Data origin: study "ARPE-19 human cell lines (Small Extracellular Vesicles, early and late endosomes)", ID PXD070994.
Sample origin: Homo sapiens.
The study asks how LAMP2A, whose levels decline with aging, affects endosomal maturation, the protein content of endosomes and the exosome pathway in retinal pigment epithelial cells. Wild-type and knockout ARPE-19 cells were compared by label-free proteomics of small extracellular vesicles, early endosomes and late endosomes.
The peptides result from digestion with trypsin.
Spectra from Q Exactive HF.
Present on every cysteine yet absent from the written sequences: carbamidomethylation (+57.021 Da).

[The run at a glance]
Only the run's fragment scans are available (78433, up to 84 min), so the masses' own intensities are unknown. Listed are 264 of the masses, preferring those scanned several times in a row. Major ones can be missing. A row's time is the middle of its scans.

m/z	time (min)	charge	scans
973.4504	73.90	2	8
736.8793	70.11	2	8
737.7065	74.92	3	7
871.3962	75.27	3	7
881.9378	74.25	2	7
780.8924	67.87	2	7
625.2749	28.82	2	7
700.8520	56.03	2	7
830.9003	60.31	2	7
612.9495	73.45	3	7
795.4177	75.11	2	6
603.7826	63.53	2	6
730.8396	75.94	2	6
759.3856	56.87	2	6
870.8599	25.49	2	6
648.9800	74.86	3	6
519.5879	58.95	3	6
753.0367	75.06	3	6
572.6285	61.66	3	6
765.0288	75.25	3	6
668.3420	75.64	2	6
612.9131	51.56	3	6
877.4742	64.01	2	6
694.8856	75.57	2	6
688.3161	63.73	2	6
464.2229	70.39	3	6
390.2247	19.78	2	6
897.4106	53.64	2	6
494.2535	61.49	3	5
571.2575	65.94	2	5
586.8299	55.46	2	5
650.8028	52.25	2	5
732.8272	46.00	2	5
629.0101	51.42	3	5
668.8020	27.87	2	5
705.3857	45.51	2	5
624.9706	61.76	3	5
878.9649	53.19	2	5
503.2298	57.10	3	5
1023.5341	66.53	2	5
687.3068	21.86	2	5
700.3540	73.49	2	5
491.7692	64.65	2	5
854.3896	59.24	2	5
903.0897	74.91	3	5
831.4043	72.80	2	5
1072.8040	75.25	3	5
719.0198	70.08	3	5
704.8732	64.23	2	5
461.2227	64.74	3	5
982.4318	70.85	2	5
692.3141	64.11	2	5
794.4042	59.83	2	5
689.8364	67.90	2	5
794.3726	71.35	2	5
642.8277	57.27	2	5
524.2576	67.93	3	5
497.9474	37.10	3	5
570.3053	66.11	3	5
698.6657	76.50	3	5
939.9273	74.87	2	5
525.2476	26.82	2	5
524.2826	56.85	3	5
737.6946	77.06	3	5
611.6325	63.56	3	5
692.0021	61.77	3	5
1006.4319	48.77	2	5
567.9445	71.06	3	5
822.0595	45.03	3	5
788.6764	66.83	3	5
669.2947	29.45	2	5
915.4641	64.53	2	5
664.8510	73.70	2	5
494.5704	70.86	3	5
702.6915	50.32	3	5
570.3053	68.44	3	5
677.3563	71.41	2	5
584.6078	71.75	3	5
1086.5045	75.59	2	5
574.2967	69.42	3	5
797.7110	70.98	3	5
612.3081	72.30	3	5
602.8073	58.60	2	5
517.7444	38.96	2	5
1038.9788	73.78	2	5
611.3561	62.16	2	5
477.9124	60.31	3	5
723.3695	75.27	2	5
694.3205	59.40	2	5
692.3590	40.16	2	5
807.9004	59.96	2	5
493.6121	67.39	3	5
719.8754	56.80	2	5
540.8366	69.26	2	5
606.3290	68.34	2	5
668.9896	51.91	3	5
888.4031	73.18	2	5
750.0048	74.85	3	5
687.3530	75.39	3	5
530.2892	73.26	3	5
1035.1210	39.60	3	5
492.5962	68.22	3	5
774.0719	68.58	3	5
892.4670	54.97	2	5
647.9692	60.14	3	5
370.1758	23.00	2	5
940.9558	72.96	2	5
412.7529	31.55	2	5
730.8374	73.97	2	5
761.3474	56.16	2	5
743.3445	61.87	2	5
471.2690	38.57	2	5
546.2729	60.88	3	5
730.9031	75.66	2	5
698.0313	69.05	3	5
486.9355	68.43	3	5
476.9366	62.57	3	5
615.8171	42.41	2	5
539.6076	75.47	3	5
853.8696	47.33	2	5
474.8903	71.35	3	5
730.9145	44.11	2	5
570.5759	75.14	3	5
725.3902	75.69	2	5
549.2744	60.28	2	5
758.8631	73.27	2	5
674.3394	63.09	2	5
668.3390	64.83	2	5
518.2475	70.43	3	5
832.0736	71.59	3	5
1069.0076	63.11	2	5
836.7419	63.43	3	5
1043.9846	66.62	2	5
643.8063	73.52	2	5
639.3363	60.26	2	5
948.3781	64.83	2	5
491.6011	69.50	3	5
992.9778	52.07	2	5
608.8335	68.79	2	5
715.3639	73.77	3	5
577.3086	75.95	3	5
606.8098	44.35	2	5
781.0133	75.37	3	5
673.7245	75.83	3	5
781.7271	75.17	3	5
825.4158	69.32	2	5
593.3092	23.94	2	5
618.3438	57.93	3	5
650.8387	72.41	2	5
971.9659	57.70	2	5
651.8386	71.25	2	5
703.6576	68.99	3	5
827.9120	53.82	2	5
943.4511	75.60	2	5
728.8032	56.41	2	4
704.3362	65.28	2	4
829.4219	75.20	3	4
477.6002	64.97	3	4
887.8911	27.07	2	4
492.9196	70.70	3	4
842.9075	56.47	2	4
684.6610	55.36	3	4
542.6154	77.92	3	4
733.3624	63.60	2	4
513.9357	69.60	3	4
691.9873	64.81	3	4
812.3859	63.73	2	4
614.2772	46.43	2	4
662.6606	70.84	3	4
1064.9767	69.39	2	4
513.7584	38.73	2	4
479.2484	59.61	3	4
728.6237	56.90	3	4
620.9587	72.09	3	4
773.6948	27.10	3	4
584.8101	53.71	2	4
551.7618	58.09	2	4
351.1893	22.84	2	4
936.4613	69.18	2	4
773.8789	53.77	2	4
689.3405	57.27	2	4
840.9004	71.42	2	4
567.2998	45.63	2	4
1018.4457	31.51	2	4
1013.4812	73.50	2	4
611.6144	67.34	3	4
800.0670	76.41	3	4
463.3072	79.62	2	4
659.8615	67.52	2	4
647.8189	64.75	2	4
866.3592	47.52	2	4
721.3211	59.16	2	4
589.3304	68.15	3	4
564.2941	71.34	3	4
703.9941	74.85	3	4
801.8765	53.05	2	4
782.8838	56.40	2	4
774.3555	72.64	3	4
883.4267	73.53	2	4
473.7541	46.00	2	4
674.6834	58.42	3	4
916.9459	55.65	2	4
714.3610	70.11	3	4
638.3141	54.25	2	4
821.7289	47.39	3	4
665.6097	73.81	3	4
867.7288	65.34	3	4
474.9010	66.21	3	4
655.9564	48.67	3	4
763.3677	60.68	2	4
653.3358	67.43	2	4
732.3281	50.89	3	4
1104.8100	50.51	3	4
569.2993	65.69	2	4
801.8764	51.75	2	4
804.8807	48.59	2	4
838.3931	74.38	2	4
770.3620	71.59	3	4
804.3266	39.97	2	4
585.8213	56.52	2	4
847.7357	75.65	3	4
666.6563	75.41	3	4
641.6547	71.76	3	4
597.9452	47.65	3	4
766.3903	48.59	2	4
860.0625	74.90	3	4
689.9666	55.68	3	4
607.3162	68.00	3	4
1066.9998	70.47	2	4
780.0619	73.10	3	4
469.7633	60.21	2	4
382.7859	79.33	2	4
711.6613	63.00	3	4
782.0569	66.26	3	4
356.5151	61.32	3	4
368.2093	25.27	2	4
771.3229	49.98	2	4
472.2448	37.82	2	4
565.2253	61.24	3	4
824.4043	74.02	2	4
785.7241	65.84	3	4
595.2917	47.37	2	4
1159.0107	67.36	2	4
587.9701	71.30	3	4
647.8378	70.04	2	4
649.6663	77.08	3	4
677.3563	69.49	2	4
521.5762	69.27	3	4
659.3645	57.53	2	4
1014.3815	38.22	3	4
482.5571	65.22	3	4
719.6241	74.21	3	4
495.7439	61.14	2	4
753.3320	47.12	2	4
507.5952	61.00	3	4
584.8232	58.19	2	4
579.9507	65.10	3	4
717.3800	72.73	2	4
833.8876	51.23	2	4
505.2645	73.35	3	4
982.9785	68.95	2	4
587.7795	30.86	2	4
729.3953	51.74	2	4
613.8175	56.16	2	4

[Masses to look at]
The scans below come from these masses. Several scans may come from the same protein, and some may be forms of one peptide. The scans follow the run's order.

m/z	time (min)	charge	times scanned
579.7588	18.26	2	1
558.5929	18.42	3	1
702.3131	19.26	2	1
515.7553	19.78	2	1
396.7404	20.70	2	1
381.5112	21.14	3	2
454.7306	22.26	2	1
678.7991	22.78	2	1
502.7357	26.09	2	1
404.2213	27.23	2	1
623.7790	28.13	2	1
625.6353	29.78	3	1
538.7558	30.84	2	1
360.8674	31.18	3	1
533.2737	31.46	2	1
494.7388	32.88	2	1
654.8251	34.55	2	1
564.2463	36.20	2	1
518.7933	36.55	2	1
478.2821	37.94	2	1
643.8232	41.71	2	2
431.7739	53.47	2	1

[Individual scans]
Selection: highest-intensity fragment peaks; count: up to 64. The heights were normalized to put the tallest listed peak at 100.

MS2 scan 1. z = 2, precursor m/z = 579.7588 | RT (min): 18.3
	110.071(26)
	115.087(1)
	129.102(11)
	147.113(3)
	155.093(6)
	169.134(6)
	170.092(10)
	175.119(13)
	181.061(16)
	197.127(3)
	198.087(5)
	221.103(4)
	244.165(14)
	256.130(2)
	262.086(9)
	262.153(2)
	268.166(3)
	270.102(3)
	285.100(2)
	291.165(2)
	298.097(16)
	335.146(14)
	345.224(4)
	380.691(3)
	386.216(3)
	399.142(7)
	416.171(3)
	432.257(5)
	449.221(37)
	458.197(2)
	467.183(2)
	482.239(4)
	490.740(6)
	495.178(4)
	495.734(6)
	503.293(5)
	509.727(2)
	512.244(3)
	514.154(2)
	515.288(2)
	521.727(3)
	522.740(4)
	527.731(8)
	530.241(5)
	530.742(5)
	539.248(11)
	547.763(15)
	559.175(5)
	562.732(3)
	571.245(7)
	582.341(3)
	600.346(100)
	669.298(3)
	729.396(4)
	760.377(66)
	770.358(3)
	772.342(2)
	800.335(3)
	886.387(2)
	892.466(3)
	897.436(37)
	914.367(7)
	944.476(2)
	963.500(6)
Fragment matches: 175.119 = y1 +R, 345.224 = y3 +GI, 432.257 = y4 +S, 503.293 = y5 +A, 600.346 = y6 +P, 760.377 = y7 +C, 380.691 = y7++, 897.436 = y8 +H, 449.221 = y8++, 522.740 = y9++ +M[Oxidation], 262.086 = b2 +NM[Oxidation], 399.142 = b3 +H, 559.175 = b4 +C, 582.341 = y6-H2O, 490.740 = y9-CH4SO++, 198.087 = b2-CH4SO, 335.146 = b3-CH4SO, 495.178 = b4-CH4SO, 547.763 = p-CH4SO++, 571.245 = p-NH3++, 256.130 = PAS internal, 270.102 = HC-CO internal, 285.100 = M[Oxidation]H internal, 298.097 = HC internal, 110.071 = imm H
Possible sequences:
1. NM[Oxidation]HCPASGIR, 0.99
Protein: SPRY domain-containing protein 7 (SPRYD7, Q5W111)

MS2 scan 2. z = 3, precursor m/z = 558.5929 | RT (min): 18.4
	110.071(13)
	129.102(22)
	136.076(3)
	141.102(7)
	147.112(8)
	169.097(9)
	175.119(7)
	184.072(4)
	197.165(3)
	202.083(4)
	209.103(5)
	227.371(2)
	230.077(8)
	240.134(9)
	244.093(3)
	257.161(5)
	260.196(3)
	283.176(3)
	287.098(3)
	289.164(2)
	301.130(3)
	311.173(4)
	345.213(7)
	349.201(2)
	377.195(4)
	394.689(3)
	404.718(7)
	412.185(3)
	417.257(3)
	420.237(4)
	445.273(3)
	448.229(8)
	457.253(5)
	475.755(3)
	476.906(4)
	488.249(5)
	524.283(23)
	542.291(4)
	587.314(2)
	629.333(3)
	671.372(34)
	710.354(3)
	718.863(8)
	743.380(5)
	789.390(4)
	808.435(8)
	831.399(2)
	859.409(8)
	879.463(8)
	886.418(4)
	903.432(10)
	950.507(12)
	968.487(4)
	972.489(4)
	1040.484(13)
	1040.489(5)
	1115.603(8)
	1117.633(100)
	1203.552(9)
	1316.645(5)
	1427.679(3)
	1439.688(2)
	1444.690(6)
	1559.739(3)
Fragment matches: 175.119 = y1 +R, 289.164 = y2 +N, 417.257 = y3 +K, 789.390 = y6 +NEE, 903.432 = y7 +N, 1040.489 = y8 +H, 1203.552 = y9 +Y, 1316.645 = y10 +L, 1444.690 = y12 +GA, 1559.739 = y13 +D, 230.077 = b2 +ND, 287.098 = b3 +G, 886.418 = y7-NH3, 1427.679 = y12-NH3, 202.083 = a2, 110.071 = imm H, 136.076 = imm Y
Possible sequences:
1. NDGALYHNNEEKNR, 0.99
Protein: SPRY domain-containing protein 7 (SPRYD7, Q5W111)

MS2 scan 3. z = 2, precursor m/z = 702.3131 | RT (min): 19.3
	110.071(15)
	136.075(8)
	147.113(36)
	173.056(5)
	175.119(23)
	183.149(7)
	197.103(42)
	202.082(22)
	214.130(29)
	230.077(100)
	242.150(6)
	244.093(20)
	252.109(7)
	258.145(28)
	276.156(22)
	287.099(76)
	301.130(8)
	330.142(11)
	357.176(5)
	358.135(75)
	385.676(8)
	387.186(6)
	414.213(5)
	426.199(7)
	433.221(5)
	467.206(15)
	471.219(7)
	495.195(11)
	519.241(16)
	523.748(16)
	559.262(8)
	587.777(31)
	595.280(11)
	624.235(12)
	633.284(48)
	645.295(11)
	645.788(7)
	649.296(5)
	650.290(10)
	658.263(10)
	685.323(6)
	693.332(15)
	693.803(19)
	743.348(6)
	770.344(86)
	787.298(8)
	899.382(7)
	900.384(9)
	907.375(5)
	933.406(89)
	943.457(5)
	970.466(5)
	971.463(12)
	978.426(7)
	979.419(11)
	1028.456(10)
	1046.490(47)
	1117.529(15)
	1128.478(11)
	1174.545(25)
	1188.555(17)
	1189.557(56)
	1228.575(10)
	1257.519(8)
Compared with scan 2, this peptide measures about 270.15 Da lighter. Shared peaks include scan 2's b2 and b3. Moved by the same mass: scan 2's y3 to 147.113 (y1 here), y6 to 519.241 (y4 here), y7 to 633.284 (y5 here), y8 to 770.344 (y6 here), y9 to 933.406 (y7 here).
Fragment matches: 147.113 = y1 +K, 276.156 = y2 +E, 519.241 = y4 +NE, 633.284 = y5 +N, 770.344 = y6 +H, 385.676 = y6++, 933.406 = y7 +Y, 467.206 = y7++, 1046.490 = y8 +L, 523.748 = y8++, 1117.529 = y9 +A, 559.262 = y9++, 1174.545 = y10 +G, 587.777 = y10++, 645.295 = y11++ +D, 230.077 = b2 +ND, 287.099 = b3 +G, 358.135 = b4 +A, 471.219 = b5 +L, 1128.478 = b10, 1257.519 = b11 +E, 258.145 = y2-H2O, 387.186 = y3-H2O, 202.082 = a2, 330.142 = a4, 693.803 = p-NH3++, 173.056 = DG internal, 242.150 = GAL internal, 244.093 = NE internal, 252.109 = HN internal, 301.130 = YH internal, 357.176 = DGAL internal, 414.213 = LYH internal, 495.195 = HNNE internal, 110.071 = imm H, 136.075 = imm Y
Possible sequences:
1. NDGALYHNNEEK, 0.99
Protein: SPRY domain-containing protein 7 (SPRYD7, Q5W111)

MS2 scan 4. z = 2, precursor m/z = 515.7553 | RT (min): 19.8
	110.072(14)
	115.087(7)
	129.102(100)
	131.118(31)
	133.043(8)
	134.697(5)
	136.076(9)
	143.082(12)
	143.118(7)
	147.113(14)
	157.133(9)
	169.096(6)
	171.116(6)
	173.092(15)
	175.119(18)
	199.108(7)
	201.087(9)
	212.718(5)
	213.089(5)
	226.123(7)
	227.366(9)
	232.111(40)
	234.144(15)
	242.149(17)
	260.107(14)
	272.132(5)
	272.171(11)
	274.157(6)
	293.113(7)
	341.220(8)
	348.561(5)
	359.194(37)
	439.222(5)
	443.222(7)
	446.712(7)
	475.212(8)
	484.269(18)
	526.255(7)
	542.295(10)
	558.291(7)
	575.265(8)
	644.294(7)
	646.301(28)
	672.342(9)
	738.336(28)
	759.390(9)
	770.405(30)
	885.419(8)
Fragment matches: 147.113 = y1 +K, 359.194 = y3 +PD, 575.265 = y5 +SE, 646.301 = y6 +A, 759.390 = y7 +L, 201.087 = b2 +EA, 129.102 = y1-H2O, 173.092 = a2
Possible sequences:
1. EAALASEPDK, 0.99
Protein: Transmembrane protein 98 (TMEM98, Q9Y2Y6)

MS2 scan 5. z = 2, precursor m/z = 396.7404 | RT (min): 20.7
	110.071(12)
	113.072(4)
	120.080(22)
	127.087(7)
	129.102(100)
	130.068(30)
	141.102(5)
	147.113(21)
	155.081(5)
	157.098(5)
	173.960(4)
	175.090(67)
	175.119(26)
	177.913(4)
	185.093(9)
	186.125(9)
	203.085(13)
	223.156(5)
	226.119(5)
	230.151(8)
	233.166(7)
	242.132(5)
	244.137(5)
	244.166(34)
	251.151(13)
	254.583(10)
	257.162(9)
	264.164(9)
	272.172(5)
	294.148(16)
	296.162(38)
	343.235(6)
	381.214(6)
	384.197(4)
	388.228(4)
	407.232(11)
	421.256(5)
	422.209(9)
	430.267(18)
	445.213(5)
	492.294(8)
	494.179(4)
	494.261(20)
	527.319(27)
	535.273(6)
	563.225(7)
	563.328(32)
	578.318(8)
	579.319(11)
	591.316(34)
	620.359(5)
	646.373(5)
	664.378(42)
Fragment matches: 175.119 = y1 +R, 421.256 = y3 +FV, 492.294 = y4 +A, 563.328 = y5 +A, 664.378 = y6 +T, 230.151 = b2 +KT, 257.162 = y2-NH3, 646.373 = y6-H2O, 388.228 = p-NH3++, 120.080 = imm F
Possible sequences:
1. KTAAFVR, 0.99
Protein: VPS35 endosomal protein-sorting factor-like (VPS35L, Q7Z3J2)

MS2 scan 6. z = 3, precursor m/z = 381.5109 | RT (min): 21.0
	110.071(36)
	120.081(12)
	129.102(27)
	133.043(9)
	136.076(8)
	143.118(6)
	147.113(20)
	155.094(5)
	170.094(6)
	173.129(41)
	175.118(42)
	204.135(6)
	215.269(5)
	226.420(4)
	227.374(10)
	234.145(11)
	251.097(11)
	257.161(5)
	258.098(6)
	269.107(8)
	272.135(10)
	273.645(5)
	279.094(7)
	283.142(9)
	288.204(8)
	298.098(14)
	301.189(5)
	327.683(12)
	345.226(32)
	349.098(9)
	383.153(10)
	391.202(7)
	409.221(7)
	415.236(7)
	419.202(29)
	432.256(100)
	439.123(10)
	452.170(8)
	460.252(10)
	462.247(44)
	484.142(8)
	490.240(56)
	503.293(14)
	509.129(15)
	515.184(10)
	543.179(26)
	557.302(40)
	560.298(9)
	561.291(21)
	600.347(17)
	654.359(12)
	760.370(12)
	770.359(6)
Relative to scan 1, this peptide measures about 15.99 Da lighter. Recurring here: scan 1's y1, y3, y4, y5, y6 and y7. Shifted by that mass: that scan's b3 to 383.153, b4 to 543.179.
Fragment matches: 175.118 = y1 +R, 288.204 = y2 +I, 345.226 = y3 +G, 432.256 = y4 +S, 503.293 = y5 +A, 600.347 = y6 +P, 760.370 = y7 +C, 383.153 = b3 +NMH, 543.179 = b4 +C, 415.236 = y4-NH3, 515.184 = a4, 110.071 = imm H, 133.043 = imm C(cam)
Possible sequences:
1. NMHCPASGIR, 0.99
Protein: SPRY domain-containing protein 7 (SPRYD7, Q5W111)

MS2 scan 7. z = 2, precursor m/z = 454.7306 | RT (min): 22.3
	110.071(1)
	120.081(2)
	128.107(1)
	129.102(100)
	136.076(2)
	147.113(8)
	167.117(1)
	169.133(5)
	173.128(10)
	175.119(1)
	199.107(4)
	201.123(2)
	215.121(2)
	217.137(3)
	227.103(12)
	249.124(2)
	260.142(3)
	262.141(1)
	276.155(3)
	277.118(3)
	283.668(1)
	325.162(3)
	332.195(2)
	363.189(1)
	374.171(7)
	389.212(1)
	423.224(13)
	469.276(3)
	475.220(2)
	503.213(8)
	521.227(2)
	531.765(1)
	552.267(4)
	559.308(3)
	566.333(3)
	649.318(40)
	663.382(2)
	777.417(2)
Fragment matches: 147.113 = y1 +K, 276.155 = y2 +E, 423.224 = y3 +F, 552.267 = y4 +E, 649.318 = y5 +P, 325.162 = y5++, 777.417 = y6 +K, 389.212 = y6++, 260.142 = b2 +MK, 129.102 = y1-H2O, 374.171 = PEF internal, 503.213 = PEFE internal, 120.081 = imm F
Possible sequences:
1. MKPEFEK, 0.99
Protein: Protein disulfide-isomerase A5 (PDIA5, Q14554)

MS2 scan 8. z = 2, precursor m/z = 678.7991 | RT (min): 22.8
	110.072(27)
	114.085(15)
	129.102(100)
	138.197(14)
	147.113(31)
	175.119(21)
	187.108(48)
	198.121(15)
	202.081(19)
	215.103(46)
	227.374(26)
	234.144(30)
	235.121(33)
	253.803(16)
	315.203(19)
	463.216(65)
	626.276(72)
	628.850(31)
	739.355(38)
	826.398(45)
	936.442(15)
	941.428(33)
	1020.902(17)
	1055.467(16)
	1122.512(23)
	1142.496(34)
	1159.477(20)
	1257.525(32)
Fragment matches: 147.113 = y1 +K, 234.144 = y2 +S, 463.216 = y5 +GGD, 626.276 = y6 +Y, 739.355 = y7 +L, 826.398 = y8 +S, 941.428 = y9 +D, 1055.467 = y10 +N, 1142.496 = y11 +S, 1257.525 = y12 +D, 215.103 = b2 +VD, 129.102 = y1-H2O, 187.108 = a2, 202.081 = SN internal
Possible sequences:
1. VDSNDSLYGGDSK, 0.99
Protein: VPS35 endosomal protein-sorting factor-like (VPS35L, Q7Z3J2)

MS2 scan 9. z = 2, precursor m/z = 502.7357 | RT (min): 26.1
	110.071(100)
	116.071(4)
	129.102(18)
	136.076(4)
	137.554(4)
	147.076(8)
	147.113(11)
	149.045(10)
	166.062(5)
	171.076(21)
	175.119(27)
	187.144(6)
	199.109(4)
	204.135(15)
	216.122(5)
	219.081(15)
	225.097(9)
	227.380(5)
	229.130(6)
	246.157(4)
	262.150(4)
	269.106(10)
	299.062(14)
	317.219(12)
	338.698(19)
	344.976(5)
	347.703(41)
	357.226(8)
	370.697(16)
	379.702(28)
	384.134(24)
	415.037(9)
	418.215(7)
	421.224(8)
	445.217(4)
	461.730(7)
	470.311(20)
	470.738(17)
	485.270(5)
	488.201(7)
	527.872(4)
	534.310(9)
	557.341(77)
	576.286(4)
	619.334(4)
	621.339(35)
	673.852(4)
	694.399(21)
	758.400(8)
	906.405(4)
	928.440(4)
Fragment matches: 175.119 = y1 +R, 421.224 = y3 +VM[Oxidation], 534.310 = y4 +L, 621.339 = y5 +S, 758.400 = y6 +H, 379.702 = y6++, 445.217 = y7++ +M, 384.134 = b3 +DMH, 357.226 = y3-CH4SO, 470.311 = y4-CH4SO, 557.341 = y5-CH4SO, 694.399 = y6-CH4SO, 347.703 = y6-CH4SO++, 370.697 = y6-H2O++, 219.081 = a2, 470.738 = p-CH4SO++, 110.071 = imm H
Possible sequences:
1. DMHSLVM[Oxidation]R, 0.99
Protein: SPRY domain-containing protein 7 (SPRYD7, Q5W111)

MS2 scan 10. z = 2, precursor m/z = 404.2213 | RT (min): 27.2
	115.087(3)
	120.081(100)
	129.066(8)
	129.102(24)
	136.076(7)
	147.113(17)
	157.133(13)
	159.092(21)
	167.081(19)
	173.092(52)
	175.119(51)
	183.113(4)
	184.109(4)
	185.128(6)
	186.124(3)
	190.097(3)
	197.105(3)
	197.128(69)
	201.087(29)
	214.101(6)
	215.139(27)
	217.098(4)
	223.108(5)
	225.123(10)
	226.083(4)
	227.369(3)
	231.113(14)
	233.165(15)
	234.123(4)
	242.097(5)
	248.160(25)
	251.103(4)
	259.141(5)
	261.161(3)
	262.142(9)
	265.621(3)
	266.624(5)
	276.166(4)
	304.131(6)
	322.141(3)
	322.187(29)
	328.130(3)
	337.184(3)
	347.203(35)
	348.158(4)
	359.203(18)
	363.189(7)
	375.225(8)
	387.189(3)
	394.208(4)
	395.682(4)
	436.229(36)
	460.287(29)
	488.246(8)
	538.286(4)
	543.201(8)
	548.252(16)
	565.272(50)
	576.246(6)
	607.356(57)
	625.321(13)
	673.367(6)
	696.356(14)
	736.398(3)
Fragment matches: 175.119 = y1 +R, 276.166 = y2 +T, 347.203 = y3 +A, 460.287 = y4 +I, 607.356 = y5 +F, 736.398 = y6 +E, 201.087 = b2 +AE, 348.158 = b3 +F, 259.141 = y2-NH3, 173.092 = a2, 120.081 = imm F
Possible sequences:
1. AEFIATR, 0.99
Protein: VPS35 endosomal protein-sorting factor-like (VPS35L, Q7Z3J2)

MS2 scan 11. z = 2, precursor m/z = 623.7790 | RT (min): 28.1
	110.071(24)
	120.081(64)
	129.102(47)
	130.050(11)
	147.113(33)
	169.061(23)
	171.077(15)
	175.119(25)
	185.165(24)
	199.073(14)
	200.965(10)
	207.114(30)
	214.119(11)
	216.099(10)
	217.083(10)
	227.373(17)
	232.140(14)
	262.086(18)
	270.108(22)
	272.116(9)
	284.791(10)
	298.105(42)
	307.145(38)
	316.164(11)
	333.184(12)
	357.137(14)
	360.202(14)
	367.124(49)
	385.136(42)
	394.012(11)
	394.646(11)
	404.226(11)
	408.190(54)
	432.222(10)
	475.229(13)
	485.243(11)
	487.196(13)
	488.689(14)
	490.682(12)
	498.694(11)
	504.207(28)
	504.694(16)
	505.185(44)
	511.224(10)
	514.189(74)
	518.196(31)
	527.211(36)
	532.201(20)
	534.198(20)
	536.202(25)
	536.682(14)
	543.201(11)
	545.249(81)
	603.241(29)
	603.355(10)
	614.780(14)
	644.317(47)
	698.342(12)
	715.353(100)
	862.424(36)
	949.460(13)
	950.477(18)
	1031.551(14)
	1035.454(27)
Fragment matches: 147.113 = y1 +K, 307.145 = y2 +C, 408.190 = y3 +T, 545.249 = y4 +H, 644.317 = y5 +V, 715.353 = y6 +A, 862.424 = y7 +F, 949.460 = y8 +S, 475.229 = y8++, 169.061 = b2 +[Gln->pyro-Glu]-QG, 298.105 = b3 +E, 385.136 = b4 +S, 532.201 = b5 +F, 603.241 = b6 +A, 129.102 = y1-H2O, 367.124 = b4-H2O, 514.189 = b5-H2O, 270.108 = a3, 504.207 = a5, 614.780 = p-H2O++, 199.073 = ES-H2O internal, 217.083 = ES internal, 262.086 = TC internal, 110.071 = imm H, 120.081 = imm F
Possible sequences:
1. [Gln->pyro-Glu]-QGESFAVHTCK, 0.99
Protein: WD repeat-containing protein 20 (WDR20, Q8TBZ3)

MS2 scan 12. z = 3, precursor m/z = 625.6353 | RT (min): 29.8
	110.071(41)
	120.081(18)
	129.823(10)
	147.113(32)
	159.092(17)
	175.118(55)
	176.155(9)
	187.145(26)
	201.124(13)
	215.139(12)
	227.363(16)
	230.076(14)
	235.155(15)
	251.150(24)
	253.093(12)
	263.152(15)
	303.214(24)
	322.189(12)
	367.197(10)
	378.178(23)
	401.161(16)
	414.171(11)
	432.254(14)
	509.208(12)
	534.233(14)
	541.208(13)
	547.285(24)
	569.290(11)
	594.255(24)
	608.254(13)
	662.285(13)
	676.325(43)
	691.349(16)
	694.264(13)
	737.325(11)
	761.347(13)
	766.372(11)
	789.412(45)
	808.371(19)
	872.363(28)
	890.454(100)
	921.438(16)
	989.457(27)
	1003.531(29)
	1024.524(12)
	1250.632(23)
Fragment matches: 175.118 = y1 +R, 303.214 = y2 +K, 432.254 = y3 +E, 547.285 = y4 +D, 676.325 = y5 +E, 789.412 = y6 +L, 890.454 = y7 +T, 1003.531 = y8 +L, 401.161 = b7++, 872.363 = b8 +A, 737.325 = b7-CH4SO, 921.438 = b9-CH4SO, 187.145 = LT-CO internal, 215.139 = LT internal, 253.093 = HD internal, 110.071 = imm H
Possible sequences:
1. TM[Oxidation]HDSVNALTLEDEKR, 0.99
Protein: VPS35 endosomal protein-sorting factor-like (VPS35L, Q7Z3J2)

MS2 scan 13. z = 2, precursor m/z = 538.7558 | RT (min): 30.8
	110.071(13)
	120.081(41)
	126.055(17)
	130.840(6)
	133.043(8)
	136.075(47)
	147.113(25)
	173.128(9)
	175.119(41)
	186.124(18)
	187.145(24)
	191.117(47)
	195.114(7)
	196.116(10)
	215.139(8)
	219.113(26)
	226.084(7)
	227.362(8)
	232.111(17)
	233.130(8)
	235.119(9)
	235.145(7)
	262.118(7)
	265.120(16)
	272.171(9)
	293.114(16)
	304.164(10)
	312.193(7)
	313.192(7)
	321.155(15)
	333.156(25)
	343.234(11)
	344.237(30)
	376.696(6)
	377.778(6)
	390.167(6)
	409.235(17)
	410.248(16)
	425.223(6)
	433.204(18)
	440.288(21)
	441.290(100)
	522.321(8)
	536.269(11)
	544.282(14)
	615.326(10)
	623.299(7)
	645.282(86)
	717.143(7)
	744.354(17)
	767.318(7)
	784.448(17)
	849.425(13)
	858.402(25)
Fragment matches: 175.119 = y1 +R, 304.164 = y2 +E, 433.204 = y3 +E, 645.282 = y5 +PD, 744.354 = y6 +V, 858.402 = y7 +N, 219.113 = b2 +AF, 333.156 = b3 +N, 191.117 = a2, 120.081 = imm F
Possible sequences:
1. AFNVPDEER, 0.99
Protein: Protocadherin Fat 4 (FAT4, Q6V0I7)

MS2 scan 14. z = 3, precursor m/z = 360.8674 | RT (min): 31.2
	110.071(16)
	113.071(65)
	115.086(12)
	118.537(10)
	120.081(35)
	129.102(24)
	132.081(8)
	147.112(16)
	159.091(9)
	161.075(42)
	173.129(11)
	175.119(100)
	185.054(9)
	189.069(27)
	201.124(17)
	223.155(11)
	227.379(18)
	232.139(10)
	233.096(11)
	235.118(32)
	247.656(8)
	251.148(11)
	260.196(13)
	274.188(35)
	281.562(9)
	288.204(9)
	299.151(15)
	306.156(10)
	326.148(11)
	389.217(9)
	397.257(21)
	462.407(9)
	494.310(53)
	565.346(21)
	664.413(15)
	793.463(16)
Fragment matches: 147.112 = y1 +K, 260.196 = y2 +L, 397.257 = y3 +H, 494.310 = y4 +P, 247.656 = y4++, 565.346 = y5 +A, 664.413 = y6 +V, 793.463 = y7 +E, 129.102 = a2, 306.156 = APH internal, 110.071 = imm H
Possible sequences:
1. VGMEVAPHLK, 0.99
Protein: VPS35 endosomal protein-sorting factor-like (VPS35L, Q7Z3J2)

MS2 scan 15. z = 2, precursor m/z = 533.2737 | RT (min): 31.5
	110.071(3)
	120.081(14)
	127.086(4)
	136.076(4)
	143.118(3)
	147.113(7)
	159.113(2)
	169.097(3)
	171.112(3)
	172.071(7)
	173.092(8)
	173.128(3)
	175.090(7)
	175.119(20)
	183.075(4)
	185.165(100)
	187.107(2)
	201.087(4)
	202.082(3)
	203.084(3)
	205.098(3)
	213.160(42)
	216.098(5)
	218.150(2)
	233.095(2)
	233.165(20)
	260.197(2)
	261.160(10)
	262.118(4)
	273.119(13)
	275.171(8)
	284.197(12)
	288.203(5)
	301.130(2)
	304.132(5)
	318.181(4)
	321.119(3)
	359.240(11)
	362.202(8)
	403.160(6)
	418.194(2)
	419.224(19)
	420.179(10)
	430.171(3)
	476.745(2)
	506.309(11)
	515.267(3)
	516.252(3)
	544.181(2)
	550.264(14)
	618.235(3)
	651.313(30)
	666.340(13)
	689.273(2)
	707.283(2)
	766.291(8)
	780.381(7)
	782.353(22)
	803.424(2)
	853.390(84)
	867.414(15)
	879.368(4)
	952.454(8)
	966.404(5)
Fragment matches: 147.113 = y1 +K, 218.150 = y2 +A, 275.171 = y3 +G, 362.202 = y4 +S, 419.224 = y5 +G, 550.264 = y6 +M, 651.313 = y7 +T, 782.353 = y8 +M, 853.390 = y9 +A, 952.454 = y10 +V, 213.160 = b2 +LV, 284.197 = b3 +A, 418.194 = y9-H2O++, 185.165 = a2, 143.118 = VA-CO internal, 171.112 = VA internal, 175.090 = AM-CO internal, 202.082 = GSG internal, 203.084 = AM internal, 205.098 = MT-CO internal, 216.098 = SGA internal, 233.095 = MT internal, 273.119 = GSGA internal, 304.132 = AMT internal
Possible sequences:
1. LVAMTMGSGAK, 0.99
Protein: Transmembrane protein 98 (TMEM98, Q9Y2Y6)
Likely interfering peptide: EASNCFAIR, 2+, precursor 534.25. Ions: 175.119 = y1, 201.087 = b2, 288.203 = y2, 359.240 = y3, 506.309 = y4, 666.340 = y5, 780.381 = y6, 867.414 = y7

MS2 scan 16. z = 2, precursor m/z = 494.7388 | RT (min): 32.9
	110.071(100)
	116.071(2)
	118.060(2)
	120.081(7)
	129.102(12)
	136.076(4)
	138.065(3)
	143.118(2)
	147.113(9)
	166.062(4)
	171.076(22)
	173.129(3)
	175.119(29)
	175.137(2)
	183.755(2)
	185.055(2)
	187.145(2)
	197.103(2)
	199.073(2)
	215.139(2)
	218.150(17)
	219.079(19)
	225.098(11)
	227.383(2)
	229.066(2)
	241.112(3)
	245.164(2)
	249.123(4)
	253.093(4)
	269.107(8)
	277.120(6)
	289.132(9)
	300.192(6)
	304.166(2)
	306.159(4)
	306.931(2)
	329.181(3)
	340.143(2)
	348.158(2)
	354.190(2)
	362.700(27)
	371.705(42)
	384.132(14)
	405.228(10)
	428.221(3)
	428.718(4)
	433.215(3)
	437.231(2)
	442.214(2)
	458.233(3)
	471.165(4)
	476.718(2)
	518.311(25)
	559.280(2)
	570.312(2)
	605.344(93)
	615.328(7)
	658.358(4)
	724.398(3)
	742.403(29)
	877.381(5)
Against scan 9, the neutral mass is about 15.99 Da lighter. Shared peaks include that scan's b3 and y1. Shifted by that mass, divided by the ion's charge: scan 9's y3 to 405.228, y4 to 518.311, y5 to 605.344, y6 to 742.403, y6++ to 371.705.
Fragment matches: 175.119 = y1 +R, 306.159 = y2 +M, 405.228 = y3 +V, 518.311 = y4 +L, 605.344 = y5 +S, 742.403 = y6 +H, 371.705 = y6++, 384.132 = b3 +DMH, 471.165 = b4 +S, 289.132 = y2-NH3, 724.398 = y6-H2O, 362.700 = y6-H2O++, 428.221 = y7-H2O++, 229.066 = b2-H2O, 219.079 = a2, 197.103 = HS-CO internal, 225.098 = HS internal, 241.112 = MH-CO internal, 269.107 = MH internal, 300.192 = SLV internal, 110.071 = imm H
Possible sequences:
1. DMHSLVMR, 0.99
Protein: SPRY domain-containing protein 7 (SPRYD7, Q5W111)

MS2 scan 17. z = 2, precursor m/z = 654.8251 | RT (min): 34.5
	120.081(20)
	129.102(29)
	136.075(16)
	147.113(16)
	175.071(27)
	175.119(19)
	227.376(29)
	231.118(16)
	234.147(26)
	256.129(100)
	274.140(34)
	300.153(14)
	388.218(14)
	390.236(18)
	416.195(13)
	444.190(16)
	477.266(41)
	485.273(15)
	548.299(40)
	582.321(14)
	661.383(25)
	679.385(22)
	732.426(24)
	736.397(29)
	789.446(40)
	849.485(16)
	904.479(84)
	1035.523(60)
Fragment matches: 147.113 = y1 +K, 234.147 = y2 +S, 390.236 = y4 +GV, 477.266 = y5 +S, 548.299 = y6 +A, 661.383 = y7 +I, 732.426 = y8 +A, 789.446 = y9 +G, 904.479 = y10 +D, 1035.523 = y11 +M, 175.071 = b2 +SS, 274.140 = b3 +V, 129.102 = y1-H2O, 256.129 = b3-H2O, 231.118 = VM internal
Possible sequences:
1. SSVMDGAIASGVSK, 0.99
Protein: WD repeat-containing protein 20 (WDR20, Q8TBZ3)

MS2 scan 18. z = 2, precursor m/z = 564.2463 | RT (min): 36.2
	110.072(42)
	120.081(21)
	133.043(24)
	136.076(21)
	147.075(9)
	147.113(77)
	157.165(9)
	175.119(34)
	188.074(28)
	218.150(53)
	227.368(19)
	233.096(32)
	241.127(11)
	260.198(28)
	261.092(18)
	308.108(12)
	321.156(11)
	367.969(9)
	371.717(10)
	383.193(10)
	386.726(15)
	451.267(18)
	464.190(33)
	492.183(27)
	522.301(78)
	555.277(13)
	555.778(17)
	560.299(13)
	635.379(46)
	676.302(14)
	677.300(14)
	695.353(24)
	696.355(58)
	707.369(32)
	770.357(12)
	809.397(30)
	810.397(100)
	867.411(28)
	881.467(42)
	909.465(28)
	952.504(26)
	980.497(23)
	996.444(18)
Fragment matches: 147.113 = y1 +K, 260.198 = y2 +L, 560.299 = y5 +NAD, 707.369 = y6 +F, 867.411 = y7 +C, 996.444 = y8 +E, 261.092 = b2 +ME, 233.096 = a2, 120.081 = imm F, 133.043 = imm C(cam)
Possible sequences:
1. MECFNADLK, 0.99
Protein: Sorting nexin-30 (SNX30, Q5VWJ9)

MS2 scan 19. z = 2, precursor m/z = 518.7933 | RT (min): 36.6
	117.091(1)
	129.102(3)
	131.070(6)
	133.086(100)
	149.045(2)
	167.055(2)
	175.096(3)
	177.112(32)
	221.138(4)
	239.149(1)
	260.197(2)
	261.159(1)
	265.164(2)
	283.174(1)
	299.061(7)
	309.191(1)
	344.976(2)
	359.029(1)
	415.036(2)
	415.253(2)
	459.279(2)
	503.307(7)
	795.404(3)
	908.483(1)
Fragment matches: 795.404 = y7, 908.483 = y8 +L
Possible sequences:
1. KLFSELGSR, 0.90
Protein: Protein FAM3A (FAM3A, P98173)

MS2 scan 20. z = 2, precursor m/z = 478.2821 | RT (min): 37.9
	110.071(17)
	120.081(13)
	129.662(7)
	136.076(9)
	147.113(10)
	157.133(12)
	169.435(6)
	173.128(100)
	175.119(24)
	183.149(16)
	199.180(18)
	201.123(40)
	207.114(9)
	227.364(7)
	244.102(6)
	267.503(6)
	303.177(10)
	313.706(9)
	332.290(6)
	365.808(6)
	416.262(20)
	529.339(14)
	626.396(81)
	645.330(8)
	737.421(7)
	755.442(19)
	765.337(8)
Fragment matches: 175.119 = y1 +R, 303.177 = y2 +Q, 416.262 = y3 +L, 529.339 = y4 +I, 626.396 = y5 +P, 313.706 = y5++, 755.442 = y6 +E, 201.123 = b2 +SL, 737.421 = y6-H2O, 173.128 = a2
Possible sequences:
1. SLEPILQR, 0.99
Protein: Protocadherin Fat 4 (FAT4, Q6V0I7)

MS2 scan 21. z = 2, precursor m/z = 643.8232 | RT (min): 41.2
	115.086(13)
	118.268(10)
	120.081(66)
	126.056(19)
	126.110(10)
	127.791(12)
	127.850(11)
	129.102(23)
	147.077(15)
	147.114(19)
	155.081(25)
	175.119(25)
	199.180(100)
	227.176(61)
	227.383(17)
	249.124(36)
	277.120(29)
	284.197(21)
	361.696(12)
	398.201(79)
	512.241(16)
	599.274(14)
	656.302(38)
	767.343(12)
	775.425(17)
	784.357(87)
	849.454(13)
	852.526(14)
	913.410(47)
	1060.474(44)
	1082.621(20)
Fragment matches: 147.114 = y1 +K, 398.201 = y4 +PGD[Dehydrated], 512.241 = y5 +N, 599.274 = y6 +S, 656.302 = y7 +G, 784.357 = y9 +GA, 913.410 = y10 +E, 1060.474 = y11 +F, 227.176 = b2 +LL, 129.102 = y1-H2O, 767.343 = y9-NH3, 199.180 = a2, 155.081 = PG internal, 249.124 = FE-CO internal, 277.120 = FE internal, 120.081 = imm F
Possible sequences:
1. LLFEGAGSNPGD[Dehydrated]K, 0.85
Protein: V-type proton ATPase subunit d 1 (ATP6V0D1, P61421)

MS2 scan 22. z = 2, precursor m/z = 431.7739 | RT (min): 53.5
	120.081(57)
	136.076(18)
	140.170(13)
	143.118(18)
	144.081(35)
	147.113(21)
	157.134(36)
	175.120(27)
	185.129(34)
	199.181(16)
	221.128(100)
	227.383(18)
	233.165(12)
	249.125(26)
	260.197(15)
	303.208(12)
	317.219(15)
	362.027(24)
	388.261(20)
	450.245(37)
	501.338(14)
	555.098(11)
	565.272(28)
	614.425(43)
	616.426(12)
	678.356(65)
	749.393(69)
Fragment matches: 147.113 = y1 +K, 317.219 = y3 +AV, 388.261 = y4 +A, 501.338 = y5 +L, 614.425 = y6 +L, 249.125 = b2 +TF, 221.128 = a2, 120.081 = imm F
Possible sequences:
1. TFLLAAVK, 0.99
Protein: Protocadherin Fat 4 (FAT4, Q6V0I7)

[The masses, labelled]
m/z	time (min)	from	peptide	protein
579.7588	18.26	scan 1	NM[Oxidation]HCPASGIR	SPRYD7
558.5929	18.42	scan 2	NDGALYHNNEEKNR	SPRYD7
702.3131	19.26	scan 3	NDGALYHNNEEK	SPRYD7
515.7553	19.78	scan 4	EAALASEPDK	TMEM98
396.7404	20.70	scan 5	KTAAFVR	VPS35L
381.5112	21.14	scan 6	NMHCPASGIR	SPRYD7
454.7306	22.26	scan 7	MKPEFEK	PDIA5
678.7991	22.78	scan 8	VDSNDSLYGGDSK	VPS35L
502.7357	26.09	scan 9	DMHSLVM[Oxidation]R	SPRYD7
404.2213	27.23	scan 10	AEFIATR	VPS35L
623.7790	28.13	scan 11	[Gln->pyro-Glu]-QGESFAVHTCK	WDR20
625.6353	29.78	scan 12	TM[Oxidation]HDSVNALTLEDEKR	VPS35L
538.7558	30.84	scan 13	AFNVPDEER	FAT4
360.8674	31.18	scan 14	VGMEVAPHLK	VPS35L
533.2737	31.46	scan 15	LVAMTMGSGAK	TMEM98
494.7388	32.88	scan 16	DMHSLVMR	SPRYD7
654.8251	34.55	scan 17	SSVMDGAIASGVSK	WDR20
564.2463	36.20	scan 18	MECFNADLK	SNX30
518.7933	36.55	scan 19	KLFSELGSR	FAM3A
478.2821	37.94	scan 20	SLEPILQR	FAT4
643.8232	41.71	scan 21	LLFEGAGSNPGD[Dehydrated]K	ATP6V0D1
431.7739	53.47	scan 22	TFLLAAVK	FAT4

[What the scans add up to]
- Scans 1, 2, 3, 6, 9 and 16: 4 peptides of SPRY domain-containing protein 7 (SPRYD7, Q5W111). These scans cover residues 96-117 and 147-156 of its 196 residues.
- Scans 4 and 15: 2 peptides of Transmembrane protein 98 (TMEM98, Q9Y2Y6). These scans cover residues 108-118 and 202-211 of its 226 residues.
- Scans 5, 8, 10, 12 and 14: 5 peptides of VPS35 endosomal protein-sorting factor-like (VPS35L, Q7Z3J2). These scans cover residues 342-351, 437-443, 616-631, 696-702 and 843-855 of its 963 residues.
- Scans 11 and 17: 2 peptides of WD repeat-containing protein 20 (WDR20, Q8TBZ3). These scans cover residues 195-205 and 447-460 of its 569 residues.
- Scans 13, 20 and 22: 3 peptides of Protocadherin Fat 4 (FAT4, Q6V0I7). These scans cover residues 3270-3278, 3760-3767 and 4114-4121 of its 4981 residues.